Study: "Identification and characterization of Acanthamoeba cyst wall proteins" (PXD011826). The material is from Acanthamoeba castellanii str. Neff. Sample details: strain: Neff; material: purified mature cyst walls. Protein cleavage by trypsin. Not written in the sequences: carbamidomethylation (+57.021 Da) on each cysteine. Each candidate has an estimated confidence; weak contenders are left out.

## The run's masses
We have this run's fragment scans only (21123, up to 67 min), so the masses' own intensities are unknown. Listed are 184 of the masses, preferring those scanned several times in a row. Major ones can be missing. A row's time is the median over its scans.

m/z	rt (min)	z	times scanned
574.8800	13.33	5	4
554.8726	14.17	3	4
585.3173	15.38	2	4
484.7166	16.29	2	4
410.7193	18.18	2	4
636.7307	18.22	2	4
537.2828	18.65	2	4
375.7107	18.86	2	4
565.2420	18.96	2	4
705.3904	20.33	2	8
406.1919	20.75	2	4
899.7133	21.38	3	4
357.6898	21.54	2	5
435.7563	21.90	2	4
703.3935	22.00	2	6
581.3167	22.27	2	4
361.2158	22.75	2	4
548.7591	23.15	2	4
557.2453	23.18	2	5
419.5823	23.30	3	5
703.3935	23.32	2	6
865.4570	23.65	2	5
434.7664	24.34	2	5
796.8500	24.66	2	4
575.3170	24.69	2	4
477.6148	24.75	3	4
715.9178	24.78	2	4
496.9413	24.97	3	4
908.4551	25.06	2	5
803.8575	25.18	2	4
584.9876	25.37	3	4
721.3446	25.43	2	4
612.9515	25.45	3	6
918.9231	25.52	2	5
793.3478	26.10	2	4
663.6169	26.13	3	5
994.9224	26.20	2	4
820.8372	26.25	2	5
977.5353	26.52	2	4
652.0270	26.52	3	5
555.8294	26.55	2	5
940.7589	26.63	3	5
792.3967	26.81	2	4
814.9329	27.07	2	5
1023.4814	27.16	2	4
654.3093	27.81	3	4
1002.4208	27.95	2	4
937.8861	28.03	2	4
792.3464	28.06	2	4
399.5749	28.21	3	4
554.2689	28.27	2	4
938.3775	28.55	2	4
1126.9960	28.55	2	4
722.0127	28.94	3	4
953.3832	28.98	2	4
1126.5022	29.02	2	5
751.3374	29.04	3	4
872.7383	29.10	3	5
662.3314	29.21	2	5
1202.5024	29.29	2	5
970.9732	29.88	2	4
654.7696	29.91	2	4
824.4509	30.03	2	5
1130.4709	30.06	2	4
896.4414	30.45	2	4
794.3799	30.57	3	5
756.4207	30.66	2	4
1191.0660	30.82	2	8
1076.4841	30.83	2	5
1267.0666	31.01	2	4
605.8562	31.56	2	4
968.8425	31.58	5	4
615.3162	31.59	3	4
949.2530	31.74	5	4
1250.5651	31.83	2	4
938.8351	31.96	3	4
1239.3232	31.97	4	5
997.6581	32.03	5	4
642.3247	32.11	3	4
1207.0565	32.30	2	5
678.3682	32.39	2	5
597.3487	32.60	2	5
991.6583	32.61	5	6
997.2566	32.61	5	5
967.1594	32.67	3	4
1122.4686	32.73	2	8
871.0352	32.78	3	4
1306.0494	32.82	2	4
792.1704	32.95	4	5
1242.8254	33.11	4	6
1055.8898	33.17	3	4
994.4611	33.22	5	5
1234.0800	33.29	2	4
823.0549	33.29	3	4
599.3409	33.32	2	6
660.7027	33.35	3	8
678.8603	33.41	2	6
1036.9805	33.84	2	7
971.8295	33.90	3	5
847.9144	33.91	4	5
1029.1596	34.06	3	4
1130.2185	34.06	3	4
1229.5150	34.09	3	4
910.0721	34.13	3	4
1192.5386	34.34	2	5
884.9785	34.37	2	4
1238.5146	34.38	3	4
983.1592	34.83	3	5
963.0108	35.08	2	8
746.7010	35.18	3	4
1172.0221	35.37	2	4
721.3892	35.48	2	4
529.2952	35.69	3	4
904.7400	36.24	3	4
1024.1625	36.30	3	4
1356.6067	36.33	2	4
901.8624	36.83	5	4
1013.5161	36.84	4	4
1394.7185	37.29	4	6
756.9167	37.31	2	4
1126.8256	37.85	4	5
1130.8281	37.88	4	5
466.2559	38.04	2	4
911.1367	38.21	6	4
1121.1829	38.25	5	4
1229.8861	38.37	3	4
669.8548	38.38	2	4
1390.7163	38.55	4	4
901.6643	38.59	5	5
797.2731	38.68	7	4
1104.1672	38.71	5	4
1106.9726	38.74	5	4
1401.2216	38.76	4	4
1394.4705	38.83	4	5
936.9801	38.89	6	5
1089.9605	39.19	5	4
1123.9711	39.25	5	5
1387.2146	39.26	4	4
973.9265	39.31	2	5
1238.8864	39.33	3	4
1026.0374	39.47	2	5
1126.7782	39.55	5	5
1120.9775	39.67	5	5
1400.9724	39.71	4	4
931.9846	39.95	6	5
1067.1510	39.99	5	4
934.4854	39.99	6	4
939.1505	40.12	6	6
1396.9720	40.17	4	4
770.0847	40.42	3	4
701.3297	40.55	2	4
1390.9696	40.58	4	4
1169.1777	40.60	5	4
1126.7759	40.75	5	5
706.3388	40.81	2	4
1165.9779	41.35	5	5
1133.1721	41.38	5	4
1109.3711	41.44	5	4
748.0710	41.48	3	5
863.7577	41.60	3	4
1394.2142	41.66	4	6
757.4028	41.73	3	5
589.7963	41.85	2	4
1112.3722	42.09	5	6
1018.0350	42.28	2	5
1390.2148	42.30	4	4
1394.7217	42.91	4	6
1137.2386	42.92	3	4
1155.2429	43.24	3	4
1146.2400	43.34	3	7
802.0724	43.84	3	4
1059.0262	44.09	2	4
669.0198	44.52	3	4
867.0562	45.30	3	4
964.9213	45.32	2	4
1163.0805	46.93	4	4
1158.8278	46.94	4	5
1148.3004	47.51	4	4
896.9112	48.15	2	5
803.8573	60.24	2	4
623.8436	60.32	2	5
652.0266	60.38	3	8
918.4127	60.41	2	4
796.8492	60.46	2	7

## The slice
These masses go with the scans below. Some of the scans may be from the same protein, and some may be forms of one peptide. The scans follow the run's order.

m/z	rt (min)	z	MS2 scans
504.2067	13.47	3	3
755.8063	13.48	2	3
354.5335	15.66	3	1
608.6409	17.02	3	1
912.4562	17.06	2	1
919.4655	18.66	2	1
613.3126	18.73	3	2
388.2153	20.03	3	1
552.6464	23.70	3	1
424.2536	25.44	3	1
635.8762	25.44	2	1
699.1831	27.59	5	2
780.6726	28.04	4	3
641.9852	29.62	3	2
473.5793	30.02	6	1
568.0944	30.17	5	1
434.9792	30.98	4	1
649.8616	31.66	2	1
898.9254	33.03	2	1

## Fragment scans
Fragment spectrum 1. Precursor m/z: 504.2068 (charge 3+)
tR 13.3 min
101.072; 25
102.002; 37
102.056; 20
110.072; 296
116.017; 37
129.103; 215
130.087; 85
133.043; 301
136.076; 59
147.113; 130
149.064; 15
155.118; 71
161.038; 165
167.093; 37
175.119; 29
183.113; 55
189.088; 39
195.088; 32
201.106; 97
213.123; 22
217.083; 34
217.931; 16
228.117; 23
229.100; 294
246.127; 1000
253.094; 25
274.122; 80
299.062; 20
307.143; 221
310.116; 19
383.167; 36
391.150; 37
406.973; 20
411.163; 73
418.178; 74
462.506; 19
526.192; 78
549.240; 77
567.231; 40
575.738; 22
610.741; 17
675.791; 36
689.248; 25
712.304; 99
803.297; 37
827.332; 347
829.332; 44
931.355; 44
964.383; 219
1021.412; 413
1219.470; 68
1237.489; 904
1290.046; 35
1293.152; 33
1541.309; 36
Peak annotations:
mz,ion
147.113,y1
307.143,y2
549.240,y4
712.304,y5
827.332,y6
964.383,y7
1237.489,y10
675.791,y11^2
274.122,b2
129.103,y1-18
130.087,y1-17
418.178,y3-17
1219.470,y10-18
610.741,y10-17^2
391.150,b7-18^2
133.043,a1
246.127,a2
189.088,int. ES-28
217.083,int. ES
253.094,int. HD
411.163,int. GESH
101.072,immonium Q
102.056,immonium E
110.072,immonium H
136.076,immonium Y
First choice: CIGESHDYNQCK
How sure: very high

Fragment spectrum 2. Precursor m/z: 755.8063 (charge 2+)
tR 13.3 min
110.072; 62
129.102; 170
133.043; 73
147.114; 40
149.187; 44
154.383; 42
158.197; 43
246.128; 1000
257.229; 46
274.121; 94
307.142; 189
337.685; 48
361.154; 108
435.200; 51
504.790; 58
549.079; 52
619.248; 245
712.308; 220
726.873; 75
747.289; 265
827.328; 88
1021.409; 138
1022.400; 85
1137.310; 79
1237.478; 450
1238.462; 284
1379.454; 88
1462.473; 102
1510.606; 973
The same neutral mass as scan 1, at another charge and at about the same time. The peaks in common include scan 1's b2, y1, y2, y5, y6 and y10.
Peak annotations:
mz,ion
147.114,y1
307.142,y2
435.200,y3
712.308,y5
827.328,y6
1237.478,y10
619.248,y10^2
274.121,b2
129.102,y1-18
133.043,a1
246.128,a2
747.289,precursor-17^2
1510.606,precursor
110.072,immonium H
First choice: CIGESHDYNQCK
How sure: very high

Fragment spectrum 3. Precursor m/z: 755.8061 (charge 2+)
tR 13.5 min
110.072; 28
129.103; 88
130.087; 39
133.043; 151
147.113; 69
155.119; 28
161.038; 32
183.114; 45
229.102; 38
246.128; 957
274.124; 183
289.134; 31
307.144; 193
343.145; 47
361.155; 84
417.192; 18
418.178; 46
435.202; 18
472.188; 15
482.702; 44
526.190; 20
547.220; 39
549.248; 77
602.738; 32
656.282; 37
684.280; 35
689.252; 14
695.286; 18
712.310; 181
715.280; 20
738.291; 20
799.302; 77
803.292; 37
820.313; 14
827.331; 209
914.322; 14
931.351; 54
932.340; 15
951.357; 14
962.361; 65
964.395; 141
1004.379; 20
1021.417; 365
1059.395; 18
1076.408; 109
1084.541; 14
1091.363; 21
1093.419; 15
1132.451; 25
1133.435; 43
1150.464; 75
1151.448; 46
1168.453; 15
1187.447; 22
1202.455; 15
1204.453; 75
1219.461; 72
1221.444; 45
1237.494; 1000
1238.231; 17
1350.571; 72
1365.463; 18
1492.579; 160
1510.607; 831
The same precursor as scan 2 and at about the same time. Recurring here: scan 2's b2, y1, y2, y3, y5, y6 and y10.
Peak annotations:
mz,ion
147.113,y1
307.144,y2
435.202,y3
549.248,y4
712.310,y5
827.331,y6
964.395,y7
482.702,y7^2
1237.494,y10
1350.571,y11
274.124,b2
547.220,b5
684.280,b6
799.302,b7
962.361,b8
1076.408,b9
1204.453,b10
602.738,b10^2
129.103,y1-18
130.087,y1-17
289.134,y2-18
417.192,y3-18
418.178,y3-17
695.286,y5-17
1219.461,y10-18
1059.395,b9-17
1187.447,b10-17
133.043,a1
246.128,a2
656.282,a6
1510.607,precursor
110.072,immonium H
First choice: CIGESHDYNQCK
How sure: very high

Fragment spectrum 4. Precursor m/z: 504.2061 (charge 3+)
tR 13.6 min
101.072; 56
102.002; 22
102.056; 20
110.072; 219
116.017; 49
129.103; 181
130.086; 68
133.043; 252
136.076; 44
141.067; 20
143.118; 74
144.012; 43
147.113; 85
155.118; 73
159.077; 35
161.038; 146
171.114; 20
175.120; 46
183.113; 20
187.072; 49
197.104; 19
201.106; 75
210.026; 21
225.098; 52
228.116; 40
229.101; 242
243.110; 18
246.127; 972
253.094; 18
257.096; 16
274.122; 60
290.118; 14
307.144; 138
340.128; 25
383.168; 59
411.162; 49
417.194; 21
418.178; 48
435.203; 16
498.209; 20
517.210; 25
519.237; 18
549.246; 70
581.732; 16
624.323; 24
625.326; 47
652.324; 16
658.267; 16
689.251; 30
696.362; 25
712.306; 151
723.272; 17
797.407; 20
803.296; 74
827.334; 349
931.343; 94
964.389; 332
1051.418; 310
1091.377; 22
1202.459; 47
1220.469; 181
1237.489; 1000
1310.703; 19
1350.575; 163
Same neutral mass as scan 3, at another charge and at about the same time. The peaks in common include scan 3's y2, y3, y4, y5, y6, y7, y10 and y11.
Peak annotations:
mz,ion
147.113,y1
307.144,y2
435.203,y3
549.246,y4
712.306,y5
827.334,y6
964.389,y7
1051.418,y8
1237.489,y10
1350.575,y11
274.122,b2
129.103,y1-18
130.086,y1-17
290.118,y2-17
417.194,y3-18
418.178,y3-17
517.210,y8-18^2
581.732,y9-18^2
1220.469,y10-17
133.043,a1
246.127,a2
143.118,int. IG-28
159.077,int. GE-28
171.114,int. IG
187.072,int. GE
197.104,int. SH-28
225.098,int. SH
243.110,int. NQ
253.094,int. HD
340.128,int. SHD
411.162,int. GESH
101.072,immonium Q
102.056,immonium E
110.072,immonium H
136.076,immonium Y
First choice: CIGESHDYNQCK
How sure: very high

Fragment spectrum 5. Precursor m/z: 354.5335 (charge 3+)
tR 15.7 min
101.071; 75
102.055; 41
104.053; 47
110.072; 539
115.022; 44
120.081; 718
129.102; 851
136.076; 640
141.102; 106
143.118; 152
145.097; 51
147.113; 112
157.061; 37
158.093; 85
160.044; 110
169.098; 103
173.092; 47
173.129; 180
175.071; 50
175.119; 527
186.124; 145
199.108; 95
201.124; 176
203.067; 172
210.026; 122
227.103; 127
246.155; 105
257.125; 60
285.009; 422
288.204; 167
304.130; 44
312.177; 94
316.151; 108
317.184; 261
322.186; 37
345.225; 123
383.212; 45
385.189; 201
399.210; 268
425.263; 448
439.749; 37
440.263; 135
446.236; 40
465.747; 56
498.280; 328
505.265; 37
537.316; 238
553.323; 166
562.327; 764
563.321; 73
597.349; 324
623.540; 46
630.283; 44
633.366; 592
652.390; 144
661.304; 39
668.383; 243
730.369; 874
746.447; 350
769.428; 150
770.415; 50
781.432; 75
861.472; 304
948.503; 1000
Peak annotations:
mz,ion
175.119,y1
288.204,y2
425.263,y3
562.327,y4
633.366,y5
317.184,y5^2
746.447,y6
861.472,y7
948.503,y8
201.124,b2
316.151,b3
158.093,y1-17
465.747,y8-18^2
173.129,a2
175.071,int. SD-28
203.067,int. SD
322.186,int. LAH
110.072,immonium H
First choice: LSDLAHHIR
How sure: very high

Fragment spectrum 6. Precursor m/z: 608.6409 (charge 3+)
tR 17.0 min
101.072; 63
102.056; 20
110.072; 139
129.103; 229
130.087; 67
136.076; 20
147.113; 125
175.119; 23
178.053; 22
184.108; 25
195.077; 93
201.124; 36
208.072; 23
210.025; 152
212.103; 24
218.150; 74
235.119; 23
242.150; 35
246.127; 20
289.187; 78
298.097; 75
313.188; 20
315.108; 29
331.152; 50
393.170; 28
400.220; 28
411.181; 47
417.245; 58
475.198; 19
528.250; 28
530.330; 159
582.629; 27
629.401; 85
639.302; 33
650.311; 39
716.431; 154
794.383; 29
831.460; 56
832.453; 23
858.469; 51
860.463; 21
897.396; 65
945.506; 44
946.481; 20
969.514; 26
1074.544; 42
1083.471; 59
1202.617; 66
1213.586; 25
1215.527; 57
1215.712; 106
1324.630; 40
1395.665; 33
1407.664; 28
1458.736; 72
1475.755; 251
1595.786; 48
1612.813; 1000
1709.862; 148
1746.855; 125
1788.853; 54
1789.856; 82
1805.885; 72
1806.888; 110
Peak annotations:
mz,ion
147.113,y1
218.150,y2
289.187,y3
417.245,y4
530.330,y5
629.401,y6
716.431,y7
831.460,y8
945.506,y9
1074.544,y10
1475.755,y13
1612.813,y14
1709.862,y15
212.103,b2
1407.664,b12
129.103,y1-18
130.087,y1-17
201.124,y2-17
400.220,y4-17
1458.736,y13-17
1595.786,y14-17
195.077,b2-17
331.152,b3-18
184.108,a2
235.119,int. PH
242.150,int. LQ
298.097,int. HC
313.188,int. LQA
411.181,int. HCL
101.072,immonium Q
102.056,immonium E
110.072,immonium H
First choice: NPHCLKENDSVLQAAK
How sure: very high

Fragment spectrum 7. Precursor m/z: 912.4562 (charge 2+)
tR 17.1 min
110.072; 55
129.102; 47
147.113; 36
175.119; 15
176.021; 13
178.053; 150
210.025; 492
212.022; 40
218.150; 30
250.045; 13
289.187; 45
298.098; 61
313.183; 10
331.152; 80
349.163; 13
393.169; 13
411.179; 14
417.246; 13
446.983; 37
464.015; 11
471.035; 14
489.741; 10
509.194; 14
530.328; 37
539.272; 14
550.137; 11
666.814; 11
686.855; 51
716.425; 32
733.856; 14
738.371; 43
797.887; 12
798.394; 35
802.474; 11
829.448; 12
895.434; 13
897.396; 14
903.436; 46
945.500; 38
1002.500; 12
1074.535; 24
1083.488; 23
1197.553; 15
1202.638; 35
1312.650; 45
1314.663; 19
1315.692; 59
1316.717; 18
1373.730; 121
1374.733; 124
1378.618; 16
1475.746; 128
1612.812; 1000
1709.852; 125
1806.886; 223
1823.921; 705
The same neutral mass as scan 6, at another charge and at about the same time. Shared peaks include scan 6's y4, y5, y7, y9, y10, y13, y14 and y15.
Peak annotations:
mz,ion
147.113,y1
218.150,y2
289.187,y3
417.246,y4
530.328,y5
716.425,y7
945.500,y9
1074.535,y10
1202.638,y11
1475.746,y13
738.371,y13^2
1612.812,y14
1709.852,y15
349.163,b3
509.194,b4
129.102,y1-18
798.394,y14-17^2
331.152,b3-18
298.098,int. HC
411.179,int. HCL
539.272,int. HCLK
110.072,immonium H
First choice: NPHCLKENDSVLQAAK
How sure: very high

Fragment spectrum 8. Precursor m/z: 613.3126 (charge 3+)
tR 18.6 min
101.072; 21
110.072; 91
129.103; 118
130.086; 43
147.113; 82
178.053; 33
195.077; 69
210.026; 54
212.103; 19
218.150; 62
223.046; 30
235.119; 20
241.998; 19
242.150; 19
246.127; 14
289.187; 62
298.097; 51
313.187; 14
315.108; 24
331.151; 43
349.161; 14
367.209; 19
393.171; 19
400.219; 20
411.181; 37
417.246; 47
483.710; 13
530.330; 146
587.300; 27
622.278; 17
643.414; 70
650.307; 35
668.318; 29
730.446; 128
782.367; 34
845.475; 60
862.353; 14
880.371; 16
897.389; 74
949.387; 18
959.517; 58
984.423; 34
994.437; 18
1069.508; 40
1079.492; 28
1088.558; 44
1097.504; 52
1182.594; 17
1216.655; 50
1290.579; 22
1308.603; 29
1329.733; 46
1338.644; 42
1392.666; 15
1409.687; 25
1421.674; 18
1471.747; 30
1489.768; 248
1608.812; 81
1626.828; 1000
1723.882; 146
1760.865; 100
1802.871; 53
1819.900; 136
Peak annotations: none made
First choice: unassigned

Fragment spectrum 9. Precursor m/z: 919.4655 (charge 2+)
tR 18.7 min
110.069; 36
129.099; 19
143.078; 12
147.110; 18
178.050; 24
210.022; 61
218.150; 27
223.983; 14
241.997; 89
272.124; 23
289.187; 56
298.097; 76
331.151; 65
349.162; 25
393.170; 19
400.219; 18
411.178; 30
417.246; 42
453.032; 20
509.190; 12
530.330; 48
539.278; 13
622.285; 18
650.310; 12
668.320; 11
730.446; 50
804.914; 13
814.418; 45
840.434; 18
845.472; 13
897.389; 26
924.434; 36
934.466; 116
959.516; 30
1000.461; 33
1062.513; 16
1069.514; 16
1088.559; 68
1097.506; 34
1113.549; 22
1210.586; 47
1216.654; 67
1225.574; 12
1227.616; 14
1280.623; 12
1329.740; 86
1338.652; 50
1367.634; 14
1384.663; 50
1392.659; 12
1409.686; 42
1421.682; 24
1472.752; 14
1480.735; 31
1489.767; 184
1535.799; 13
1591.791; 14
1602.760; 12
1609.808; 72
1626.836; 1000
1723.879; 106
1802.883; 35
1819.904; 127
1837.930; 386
Peak annotations: none made
First choice: no peptide assigned

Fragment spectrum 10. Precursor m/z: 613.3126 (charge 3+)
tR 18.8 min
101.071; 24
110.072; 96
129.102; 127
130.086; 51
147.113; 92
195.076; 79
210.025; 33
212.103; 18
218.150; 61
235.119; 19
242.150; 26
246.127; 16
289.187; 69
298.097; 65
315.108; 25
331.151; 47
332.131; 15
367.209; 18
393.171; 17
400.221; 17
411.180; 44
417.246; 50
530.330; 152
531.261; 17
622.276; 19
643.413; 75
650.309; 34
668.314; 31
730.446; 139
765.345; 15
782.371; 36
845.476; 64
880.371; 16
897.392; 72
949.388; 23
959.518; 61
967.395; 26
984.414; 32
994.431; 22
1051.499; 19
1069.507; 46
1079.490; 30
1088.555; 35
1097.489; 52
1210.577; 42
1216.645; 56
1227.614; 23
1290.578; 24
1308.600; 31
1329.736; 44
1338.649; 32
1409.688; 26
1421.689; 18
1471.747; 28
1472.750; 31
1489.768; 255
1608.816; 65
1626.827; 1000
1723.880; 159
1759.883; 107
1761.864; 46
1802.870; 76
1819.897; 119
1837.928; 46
Peak annotations: none made
First choice: unassigned

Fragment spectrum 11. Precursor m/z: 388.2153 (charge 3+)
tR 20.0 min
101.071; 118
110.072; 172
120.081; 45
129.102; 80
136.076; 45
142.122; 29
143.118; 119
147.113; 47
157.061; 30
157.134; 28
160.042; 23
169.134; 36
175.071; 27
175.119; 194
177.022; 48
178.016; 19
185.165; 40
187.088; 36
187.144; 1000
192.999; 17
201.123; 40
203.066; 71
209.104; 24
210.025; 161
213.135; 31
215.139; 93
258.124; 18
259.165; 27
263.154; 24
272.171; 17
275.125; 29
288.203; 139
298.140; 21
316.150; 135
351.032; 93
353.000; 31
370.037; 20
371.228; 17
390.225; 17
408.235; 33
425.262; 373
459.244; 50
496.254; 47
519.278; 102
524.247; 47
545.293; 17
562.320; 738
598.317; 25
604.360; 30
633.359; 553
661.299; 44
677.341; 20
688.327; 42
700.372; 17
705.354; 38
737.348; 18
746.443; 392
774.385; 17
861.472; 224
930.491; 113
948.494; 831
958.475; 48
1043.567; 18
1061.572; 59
Compared with scan 5, the neutral mass is about 101.05 Da heavier. The peaks in common include that scan's y1, y2, y3, y4, y5, y6, y7 and y8.
Peak annotations:
mz,ion
175.119,y1
288.203,y2
425.262,y3
213.135,y3^2
562.320,y4
633.359,y5
746.443,y6
861.472,y7
948.494,y8
215.139,b2
408.235,y3-17
545.293,y4-17
930.491,y8-18
1043.567,y9-18
187.144,a2
175.071,int. SD-28
201.123,int. LS
203.066,int. SD
209.104,int. AH
275.125,int. HH
298.140,int. LSD-18
316.150,int. LSD
459.244,int. LAHH
110.072,immonium H
First choice: TLSDLAHHIR
How sure: very high

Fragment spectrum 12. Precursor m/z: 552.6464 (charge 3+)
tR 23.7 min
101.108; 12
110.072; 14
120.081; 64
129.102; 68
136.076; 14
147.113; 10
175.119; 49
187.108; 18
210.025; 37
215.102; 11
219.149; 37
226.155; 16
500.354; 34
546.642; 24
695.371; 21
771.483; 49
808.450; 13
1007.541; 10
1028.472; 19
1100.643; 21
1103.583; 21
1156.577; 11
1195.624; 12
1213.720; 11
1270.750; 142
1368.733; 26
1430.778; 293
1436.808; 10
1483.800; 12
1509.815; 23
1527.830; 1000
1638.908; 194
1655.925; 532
Peak annotations:
mz,ion
175.119,y1
500.354,y4
771.483,y6
1100.643,y9
1213.720,y10
1270.750,y11
1430.778,y12
1527.830,y13
226.155,b2
1156.577,b10
1368.733,b12
1509.815,y13-18
101.108,a1
546.642,precursor-18^3
1655.925,precursor
First choice: KPCGILTDRDIVIR
How sure: very high

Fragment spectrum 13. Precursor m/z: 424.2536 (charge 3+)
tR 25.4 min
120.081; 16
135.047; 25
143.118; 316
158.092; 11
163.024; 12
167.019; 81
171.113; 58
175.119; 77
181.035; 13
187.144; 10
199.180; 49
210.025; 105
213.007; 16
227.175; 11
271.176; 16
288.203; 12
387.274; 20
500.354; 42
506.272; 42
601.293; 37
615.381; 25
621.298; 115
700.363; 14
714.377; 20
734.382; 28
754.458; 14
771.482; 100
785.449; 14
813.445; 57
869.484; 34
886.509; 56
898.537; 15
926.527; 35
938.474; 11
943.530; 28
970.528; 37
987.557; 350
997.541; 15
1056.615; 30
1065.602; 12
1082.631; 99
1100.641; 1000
Relative to scan 12, this peptide measures about 385.18 Da lighter. Shared peaks include that scan's y1, y4, y6 and y9.
Peak annotations:
mz,ion
175.119,y1
288.203,y2
387.274,y3
500.354,y4
615.381,y5
771.482,y6
886.509,y7
987.557,y8
1100.641,y9
171.113,b2
158.092,y1-17
271.176,y2-17
754.458,y6-17
869.484,y7-17
970.528,y8-17
1082.631,y9-18
143.118,a2
199.180,int. IL-28
227.175,int. IL
First choice: GILTDRDIVIR
How sure: very high

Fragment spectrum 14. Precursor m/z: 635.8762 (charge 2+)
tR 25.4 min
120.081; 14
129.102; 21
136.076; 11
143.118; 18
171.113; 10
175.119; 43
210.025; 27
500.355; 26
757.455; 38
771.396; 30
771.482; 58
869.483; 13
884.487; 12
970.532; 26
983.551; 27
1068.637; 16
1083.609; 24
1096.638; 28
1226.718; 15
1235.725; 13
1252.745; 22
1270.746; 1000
Same neutral mass as scan 13, at another charge and at about the same time. The peaks in common include scan 13's b2, y1, y4 and y6.
Peak annotations:
mz,ion
175.119,y1
500.355,y4
771.482,y6
171.113,b2
771.396,b7
884.487,b8
983.551,b9
1096.638,b10
869.483,y7-17
970.532,y8-17
1083.609,y9-17
143.118,a2
1068.637,a10
1270.746,precursor
First choice: GILTDRDIVIR
How sure: very high

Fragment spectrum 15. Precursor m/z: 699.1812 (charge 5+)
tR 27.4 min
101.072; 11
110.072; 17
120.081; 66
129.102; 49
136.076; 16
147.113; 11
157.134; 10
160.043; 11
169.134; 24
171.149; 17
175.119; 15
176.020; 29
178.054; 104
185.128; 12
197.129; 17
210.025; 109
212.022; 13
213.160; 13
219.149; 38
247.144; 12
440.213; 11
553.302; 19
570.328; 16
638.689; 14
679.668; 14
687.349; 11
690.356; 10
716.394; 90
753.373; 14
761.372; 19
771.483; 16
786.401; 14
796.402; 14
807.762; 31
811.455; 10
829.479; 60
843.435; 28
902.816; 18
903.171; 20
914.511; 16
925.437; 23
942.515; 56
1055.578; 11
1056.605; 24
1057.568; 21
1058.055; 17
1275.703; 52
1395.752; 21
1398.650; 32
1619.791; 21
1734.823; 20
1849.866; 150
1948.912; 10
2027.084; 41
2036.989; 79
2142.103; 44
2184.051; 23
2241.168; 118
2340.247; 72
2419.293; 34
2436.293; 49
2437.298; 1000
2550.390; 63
Peak annotations:
mz,ion
175.119,y1
771.483,y6
2027.084,y17
2142.103,y18
2241.168,y19
2550.390,y22
1275.703,y22^2
902.816,y24^3
687.349,b6
843.435,b8
942.515,b9
914.511,a9
101.072,immonium Q
First choice: IMKD[Methyl]QGVGVVPIVDENQKPCGILTDRDIVIR
How sure: very low
Next best: IMK[Methyl]DQGVGVVPIVDENQKPCGILTDRDIVIR, very low

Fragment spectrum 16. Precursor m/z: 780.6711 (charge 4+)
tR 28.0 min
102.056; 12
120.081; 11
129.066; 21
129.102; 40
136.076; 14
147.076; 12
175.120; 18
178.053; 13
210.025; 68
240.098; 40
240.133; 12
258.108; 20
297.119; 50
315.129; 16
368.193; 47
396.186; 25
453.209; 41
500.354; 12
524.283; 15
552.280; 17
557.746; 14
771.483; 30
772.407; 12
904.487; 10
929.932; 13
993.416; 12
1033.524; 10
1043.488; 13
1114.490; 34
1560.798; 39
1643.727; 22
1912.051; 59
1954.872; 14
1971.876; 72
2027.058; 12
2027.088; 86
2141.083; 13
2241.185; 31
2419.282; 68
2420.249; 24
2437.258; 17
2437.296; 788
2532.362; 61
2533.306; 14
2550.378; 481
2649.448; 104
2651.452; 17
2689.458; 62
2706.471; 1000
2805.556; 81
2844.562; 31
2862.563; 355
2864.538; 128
Peak annotations: none made
First choice: unidentified

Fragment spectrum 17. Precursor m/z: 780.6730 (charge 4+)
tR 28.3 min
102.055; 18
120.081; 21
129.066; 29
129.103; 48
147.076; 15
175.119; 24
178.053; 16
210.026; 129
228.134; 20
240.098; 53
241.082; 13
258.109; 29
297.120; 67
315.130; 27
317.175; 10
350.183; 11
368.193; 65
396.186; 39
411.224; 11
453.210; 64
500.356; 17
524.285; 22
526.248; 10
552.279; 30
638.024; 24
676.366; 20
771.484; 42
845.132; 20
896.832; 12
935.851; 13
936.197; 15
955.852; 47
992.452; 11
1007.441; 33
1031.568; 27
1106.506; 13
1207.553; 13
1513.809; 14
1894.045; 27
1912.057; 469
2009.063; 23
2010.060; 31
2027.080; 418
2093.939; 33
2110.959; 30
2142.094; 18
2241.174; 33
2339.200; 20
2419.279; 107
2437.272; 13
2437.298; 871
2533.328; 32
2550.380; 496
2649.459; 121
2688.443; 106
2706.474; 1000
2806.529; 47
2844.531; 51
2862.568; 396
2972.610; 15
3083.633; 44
Peak annotations: none made
First choice: unidentified

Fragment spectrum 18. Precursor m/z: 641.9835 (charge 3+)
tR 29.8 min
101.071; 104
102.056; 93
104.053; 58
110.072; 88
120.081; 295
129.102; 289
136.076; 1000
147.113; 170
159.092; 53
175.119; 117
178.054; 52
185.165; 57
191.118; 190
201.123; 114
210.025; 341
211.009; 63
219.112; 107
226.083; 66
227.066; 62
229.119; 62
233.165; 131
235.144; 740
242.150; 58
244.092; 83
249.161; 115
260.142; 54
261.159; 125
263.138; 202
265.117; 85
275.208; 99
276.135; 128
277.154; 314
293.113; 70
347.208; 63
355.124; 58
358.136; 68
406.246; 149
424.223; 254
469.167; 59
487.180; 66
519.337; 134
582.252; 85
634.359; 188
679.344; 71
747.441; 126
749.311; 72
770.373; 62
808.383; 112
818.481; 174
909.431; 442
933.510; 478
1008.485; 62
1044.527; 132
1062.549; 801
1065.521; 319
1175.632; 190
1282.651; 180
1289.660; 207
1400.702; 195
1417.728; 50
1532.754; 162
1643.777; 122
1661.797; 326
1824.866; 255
Peak annotations:
mz,ion
147.113,y1
275.208,y2
406.246,y3
519.337,y4
634.359,y5
747.441,y6
818.481,y7
933.510,y8
1062.549,y9
1175.632,y10
1289.660,y11
1417.728,y12
1532.754,y13
1661.797,y14
1824.866,y15
263.138,b2
749.311,b6
129.102,y1-18
1044.527,y9-18
1400.702,y12-17
1643.777,y14-18
235.144,a2
201.123,int. ID-28
229.119,int. ID
244.092,int. DQ
260.142,int. MK
265.117,int. YE-28
293.113,int. YE
358.136,int. DQN
487.180,int. EDQN
101.071,immonium Q
102.056,immonium E
104.053,immonium M
136.076,immonium Y
First choice: VYEDQNIEDAIDLMKK
How sure: very high

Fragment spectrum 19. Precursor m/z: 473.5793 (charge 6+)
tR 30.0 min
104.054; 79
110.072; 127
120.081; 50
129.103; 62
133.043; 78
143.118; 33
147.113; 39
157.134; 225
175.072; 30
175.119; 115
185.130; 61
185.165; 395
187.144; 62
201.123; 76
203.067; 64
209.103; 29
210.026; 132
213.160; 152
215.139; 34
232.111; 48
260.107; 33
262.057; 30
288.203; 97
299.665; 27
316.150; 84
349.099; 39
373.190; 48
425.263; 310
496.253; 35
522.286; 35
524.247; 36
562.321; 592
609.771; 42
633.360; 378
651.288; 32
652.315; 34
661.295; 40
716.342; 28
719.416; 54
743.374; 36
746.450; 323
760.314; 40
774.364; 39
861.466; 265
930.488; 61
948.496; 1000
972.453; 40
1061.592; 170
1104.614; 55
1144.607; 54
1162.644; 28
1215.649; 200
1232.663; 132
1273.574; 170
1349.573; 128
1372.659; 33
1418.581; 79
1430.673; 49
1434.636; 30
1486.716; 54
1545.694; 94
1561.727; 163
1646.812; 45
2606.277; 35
Against scan 11, the neutral mass is about 1673.81 Da heavier. Shared peaks include scan 11's y1, y2, y3, y4, y5, y6, y7 and y8.
Peak annotations:
mz,ion
175.119,y1
288.203,y2
425.263,y3
562.321,y4
633.360,y5
746.450,y6
861.466,y7
948.496,y8
1061.592,y9
1162.644,y10
213.160,b2
373.190,b3
743.374,b6
972.453,b8
1430.673,b12
1561.727,b13
930.488,y8-18
522.286,y9-18^2
1144.607,y10-18
2606.277,y22-18
185.165,a2
157.134,int. LA-28
175.072,int. SD-28
185.130,int. LA
187.144,int. LT-28
201.123,int. LS
203.067,int. SD
209.103,int. AH
215.139,int. LT
232.111,int. VC-28
260.107,int. VC
316.150,int. LSD
349.099,int. CGM
104.054,immonium M
110.072,immonium H
133.043,immonium C(cam)
First choice: LVCVDRNDKLCGMLTLSDLAHHIR
How sure: very high

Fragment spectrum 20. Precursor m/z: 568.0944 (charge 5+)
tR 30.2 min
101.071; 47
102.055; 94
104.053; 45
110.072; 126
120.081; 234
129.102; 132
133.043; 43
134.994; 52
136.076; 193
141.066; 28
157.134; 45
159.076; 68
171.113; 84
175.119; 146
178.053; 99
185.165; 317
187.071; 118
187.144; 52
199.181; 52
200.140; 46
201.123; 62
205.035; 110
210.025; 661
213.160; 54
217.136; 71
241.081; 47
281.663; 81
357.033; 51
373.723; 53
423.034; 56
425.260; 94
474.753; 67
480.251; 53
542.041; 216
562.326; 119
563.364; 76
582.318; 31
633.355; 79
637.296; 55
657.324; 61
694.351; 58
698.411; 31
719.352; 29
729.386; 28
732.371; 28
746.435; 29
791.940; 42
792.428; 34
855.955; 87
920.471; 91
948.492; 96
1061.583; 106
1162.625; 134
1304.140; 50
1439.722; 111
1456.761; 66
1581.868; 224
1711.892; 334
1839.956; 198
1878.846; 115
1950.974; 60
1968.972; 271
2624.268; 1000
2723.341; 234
The same neutral mass as scan 19, at another charge and at about the same time. The peaks in common include that scan's y1, y3, y4, y5, y6, y8, y9 and y10.
Peak annotations:
mz,ion
175.119,y1
425.260,y3
562.326,y4
281.663,y4^2
633.355,y5
746.435,y6
373.723,y6^2
948.492,y8
474.753,y8^2
1061.583,y9
1162.625,y10
2624.268,y22
2723.341,y23
213.160,b2
1304.140,y22-17^2
185.165,a2
104.053,immonium M
110.072,immonium H
133.043,immonium C(cam)
First choice: LVCVDRNDKLCGMLTLSDLAHHIR
How sure: high

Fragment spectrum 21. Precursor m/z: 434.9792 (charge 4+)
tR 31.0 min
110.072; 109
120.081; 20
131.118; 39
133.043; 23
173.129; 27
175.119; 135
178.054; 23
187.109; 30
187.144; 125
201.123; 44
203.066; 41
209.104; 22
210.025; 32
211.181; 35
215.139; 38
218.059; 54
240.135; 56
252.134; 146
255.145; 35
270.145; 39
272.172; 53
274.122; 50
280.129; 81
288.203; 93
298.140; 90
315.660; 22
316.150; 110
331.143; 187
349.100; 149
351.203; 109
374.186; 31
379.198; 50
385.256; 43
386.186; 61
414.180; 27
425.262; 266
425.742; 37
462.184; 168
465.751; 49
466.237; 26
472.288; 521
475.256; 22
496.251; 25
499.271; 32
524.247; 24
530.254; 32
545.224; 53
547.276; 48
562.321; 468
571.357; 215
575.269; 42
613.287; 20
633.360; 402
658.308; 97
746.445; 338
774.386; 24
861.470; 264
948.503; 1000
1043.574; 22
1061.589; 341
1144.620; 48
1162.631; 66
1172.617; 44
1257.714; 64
Against scan 11, the neutral mass is about 574.26 Da heavier. Shared peaks include that scan's y1, y2, y3, y4, y5, y6, y7 and y8.
Peak annotations:
mz,ion
175.119,y1
288.203,y2
425.262,y3
562.321,y4
633.360,y5
746.445,y6
861.470,y7
948.503,y8
1061.589,y9
1162.631,y10
274.122,b2
331.143,b3
462.184,b4
575.269,b5
465.751,y8-18^2
466.237,y8-17^2
1043.574,y9-18
1144.620,y10-18
1257.714,y11-18
658.308,b6-18
547.276,a5
173.129,int. LS-28
187.144,int. LT-28
201.123,int. LS
203.066,int. SD
209.104,int. AH
215.139,int. LT
218.059,int. CG
298.140,int. LSD-18
316.150,int. LSD
349.100,int. CGM
110.072,immonium H
133.043,immonium C(cam)
First choice: LCGMLTLSDLAHHIR
How sure: very high

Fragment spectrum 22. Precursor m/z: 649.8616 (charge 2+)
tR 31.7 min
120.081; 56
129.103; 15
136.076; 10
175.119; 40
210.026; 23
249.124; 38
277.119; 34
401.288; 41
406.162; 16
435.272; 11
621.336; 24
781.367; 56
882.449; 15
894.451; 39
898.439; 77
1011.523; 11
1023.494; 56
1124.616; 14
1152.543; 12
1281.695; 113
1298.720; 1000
Peak annotations:
mz,ion
175.119,y1
401.288,y3
898.439,b8
1011.523,b9
1124.616,b10
1298.720,precursor
First choice: RDNNLLGDLLR
How sure: moderate

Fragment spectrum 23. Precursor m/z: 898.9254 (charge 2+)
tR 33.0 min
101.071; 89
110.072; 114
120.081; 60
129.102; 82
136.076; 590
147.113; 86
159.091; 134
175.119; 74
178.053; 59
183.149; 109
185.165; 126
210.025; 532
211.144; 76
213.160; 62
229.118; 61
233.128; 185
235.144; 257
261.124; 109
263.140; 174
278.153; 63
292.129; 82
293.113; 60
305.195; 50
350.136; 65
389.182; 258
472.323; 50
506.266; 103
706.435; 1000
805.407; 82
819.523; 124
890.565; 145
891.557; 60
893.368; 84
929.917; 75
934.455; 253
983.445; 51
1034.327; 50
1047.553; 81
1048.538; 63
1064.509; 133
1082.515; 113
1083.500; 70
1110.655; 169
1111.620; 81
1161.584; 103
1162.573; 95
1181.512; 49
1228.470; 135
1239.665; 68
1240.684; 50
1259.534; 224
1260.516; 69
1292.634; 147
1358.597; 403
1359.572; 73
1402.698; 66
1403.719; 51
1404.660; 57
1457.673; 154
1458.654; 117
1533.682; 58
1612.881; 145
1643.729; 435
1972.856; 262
Peak annotations:
mz,ion
147.113,y1
278.153,y2
506.266,y4
805.407,y7
934.455,y8
1047.553,y9
1161.584,y10
1404.660,y12
263.140,b2
129.102,y1-18
261.124,y2-17
235.144,a2
101.071,immonium Q
136.076,immonium Y
First choice: VYEDQNIEDAIDLMK isolated at M+1
How sure: very high

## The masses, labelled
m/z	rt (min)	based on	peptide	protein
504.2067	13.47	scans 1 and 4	CIGESHDYNQCK	CBS domain containing protein (L8GKB2)
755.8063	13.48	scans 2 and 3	CIGESHDYNQCK	CBS domain containing protein (L8GKB2)
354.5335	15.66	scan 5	LSDLAHHIR	CBS domain containing protein (L8GKB2)
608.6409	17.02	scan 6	NPHCLKENDSVLQAAK	CBS domain containing protein (L8GKB2)
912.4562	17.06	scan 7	NPHCLKENDSVLQAAK	CBS domain containing protein (L8GKB2)
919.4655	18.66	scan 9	unlabelled	-
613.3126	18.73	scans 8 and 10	unlabelled	-
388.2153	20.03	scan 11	TLSDLAHHIR	CBS domain containing protein (L8GKB2)
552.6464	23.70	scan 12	KPCGILTDRDIVIR	CBS domain containing protein (L8GKB2)
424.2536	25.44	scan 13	GILTDRDIVIR	CBS domain containing protein (L8GKB2)
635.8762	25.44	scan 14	GILTDRDIVIR	CBS domain containing protein (L8GKB2)
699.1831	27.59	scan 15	IMKD[Methyl]QGVGVVPIVDENQKPCGILTDRDIVIR (only a guess)	CBS domain containing protein (L8GKB2), if the peptide is right
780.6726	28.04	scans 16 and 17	unlabelled	-
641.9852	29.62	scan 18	VYEDQNIEDAIDLMKK	CBS domain containing protein (L8GKB2)
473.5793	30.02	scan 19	LVCVDRNDKLCGMLTLSDLAHHIR	CBS domain containing protein (L8GKB2)
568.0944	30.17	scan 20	LVCVDRNDKLCGMLTLSDLAHHIR	CBS domain containing protein (L8GKB2)
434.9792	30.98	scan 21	LCGMLTLSDLAHHIR	CBS domain containing protein (L8GKB2)
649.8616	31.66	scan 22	RDNNLLGDLLR (uncertain)	CBS domain containing protein (L8GKB2), if the peptide is right
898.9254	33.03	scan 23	VYEDQNIEDAIDLMK isolated at M+1	CBS domain containing protein (L8GKB2)

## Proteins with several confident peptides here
- Scans 1, 2, 3, 4, 5, 6, 7, 11, 12, 13, 14, 18, 19, 20, 21 and 23: 10 peptides of CBS domain containing protein (ACA1_245950, L8GKB2). These scans cover residues 12-27, 45-70, 82-97 and 103-126 of its 146 residues. Scans 15 and 22 may belong here too.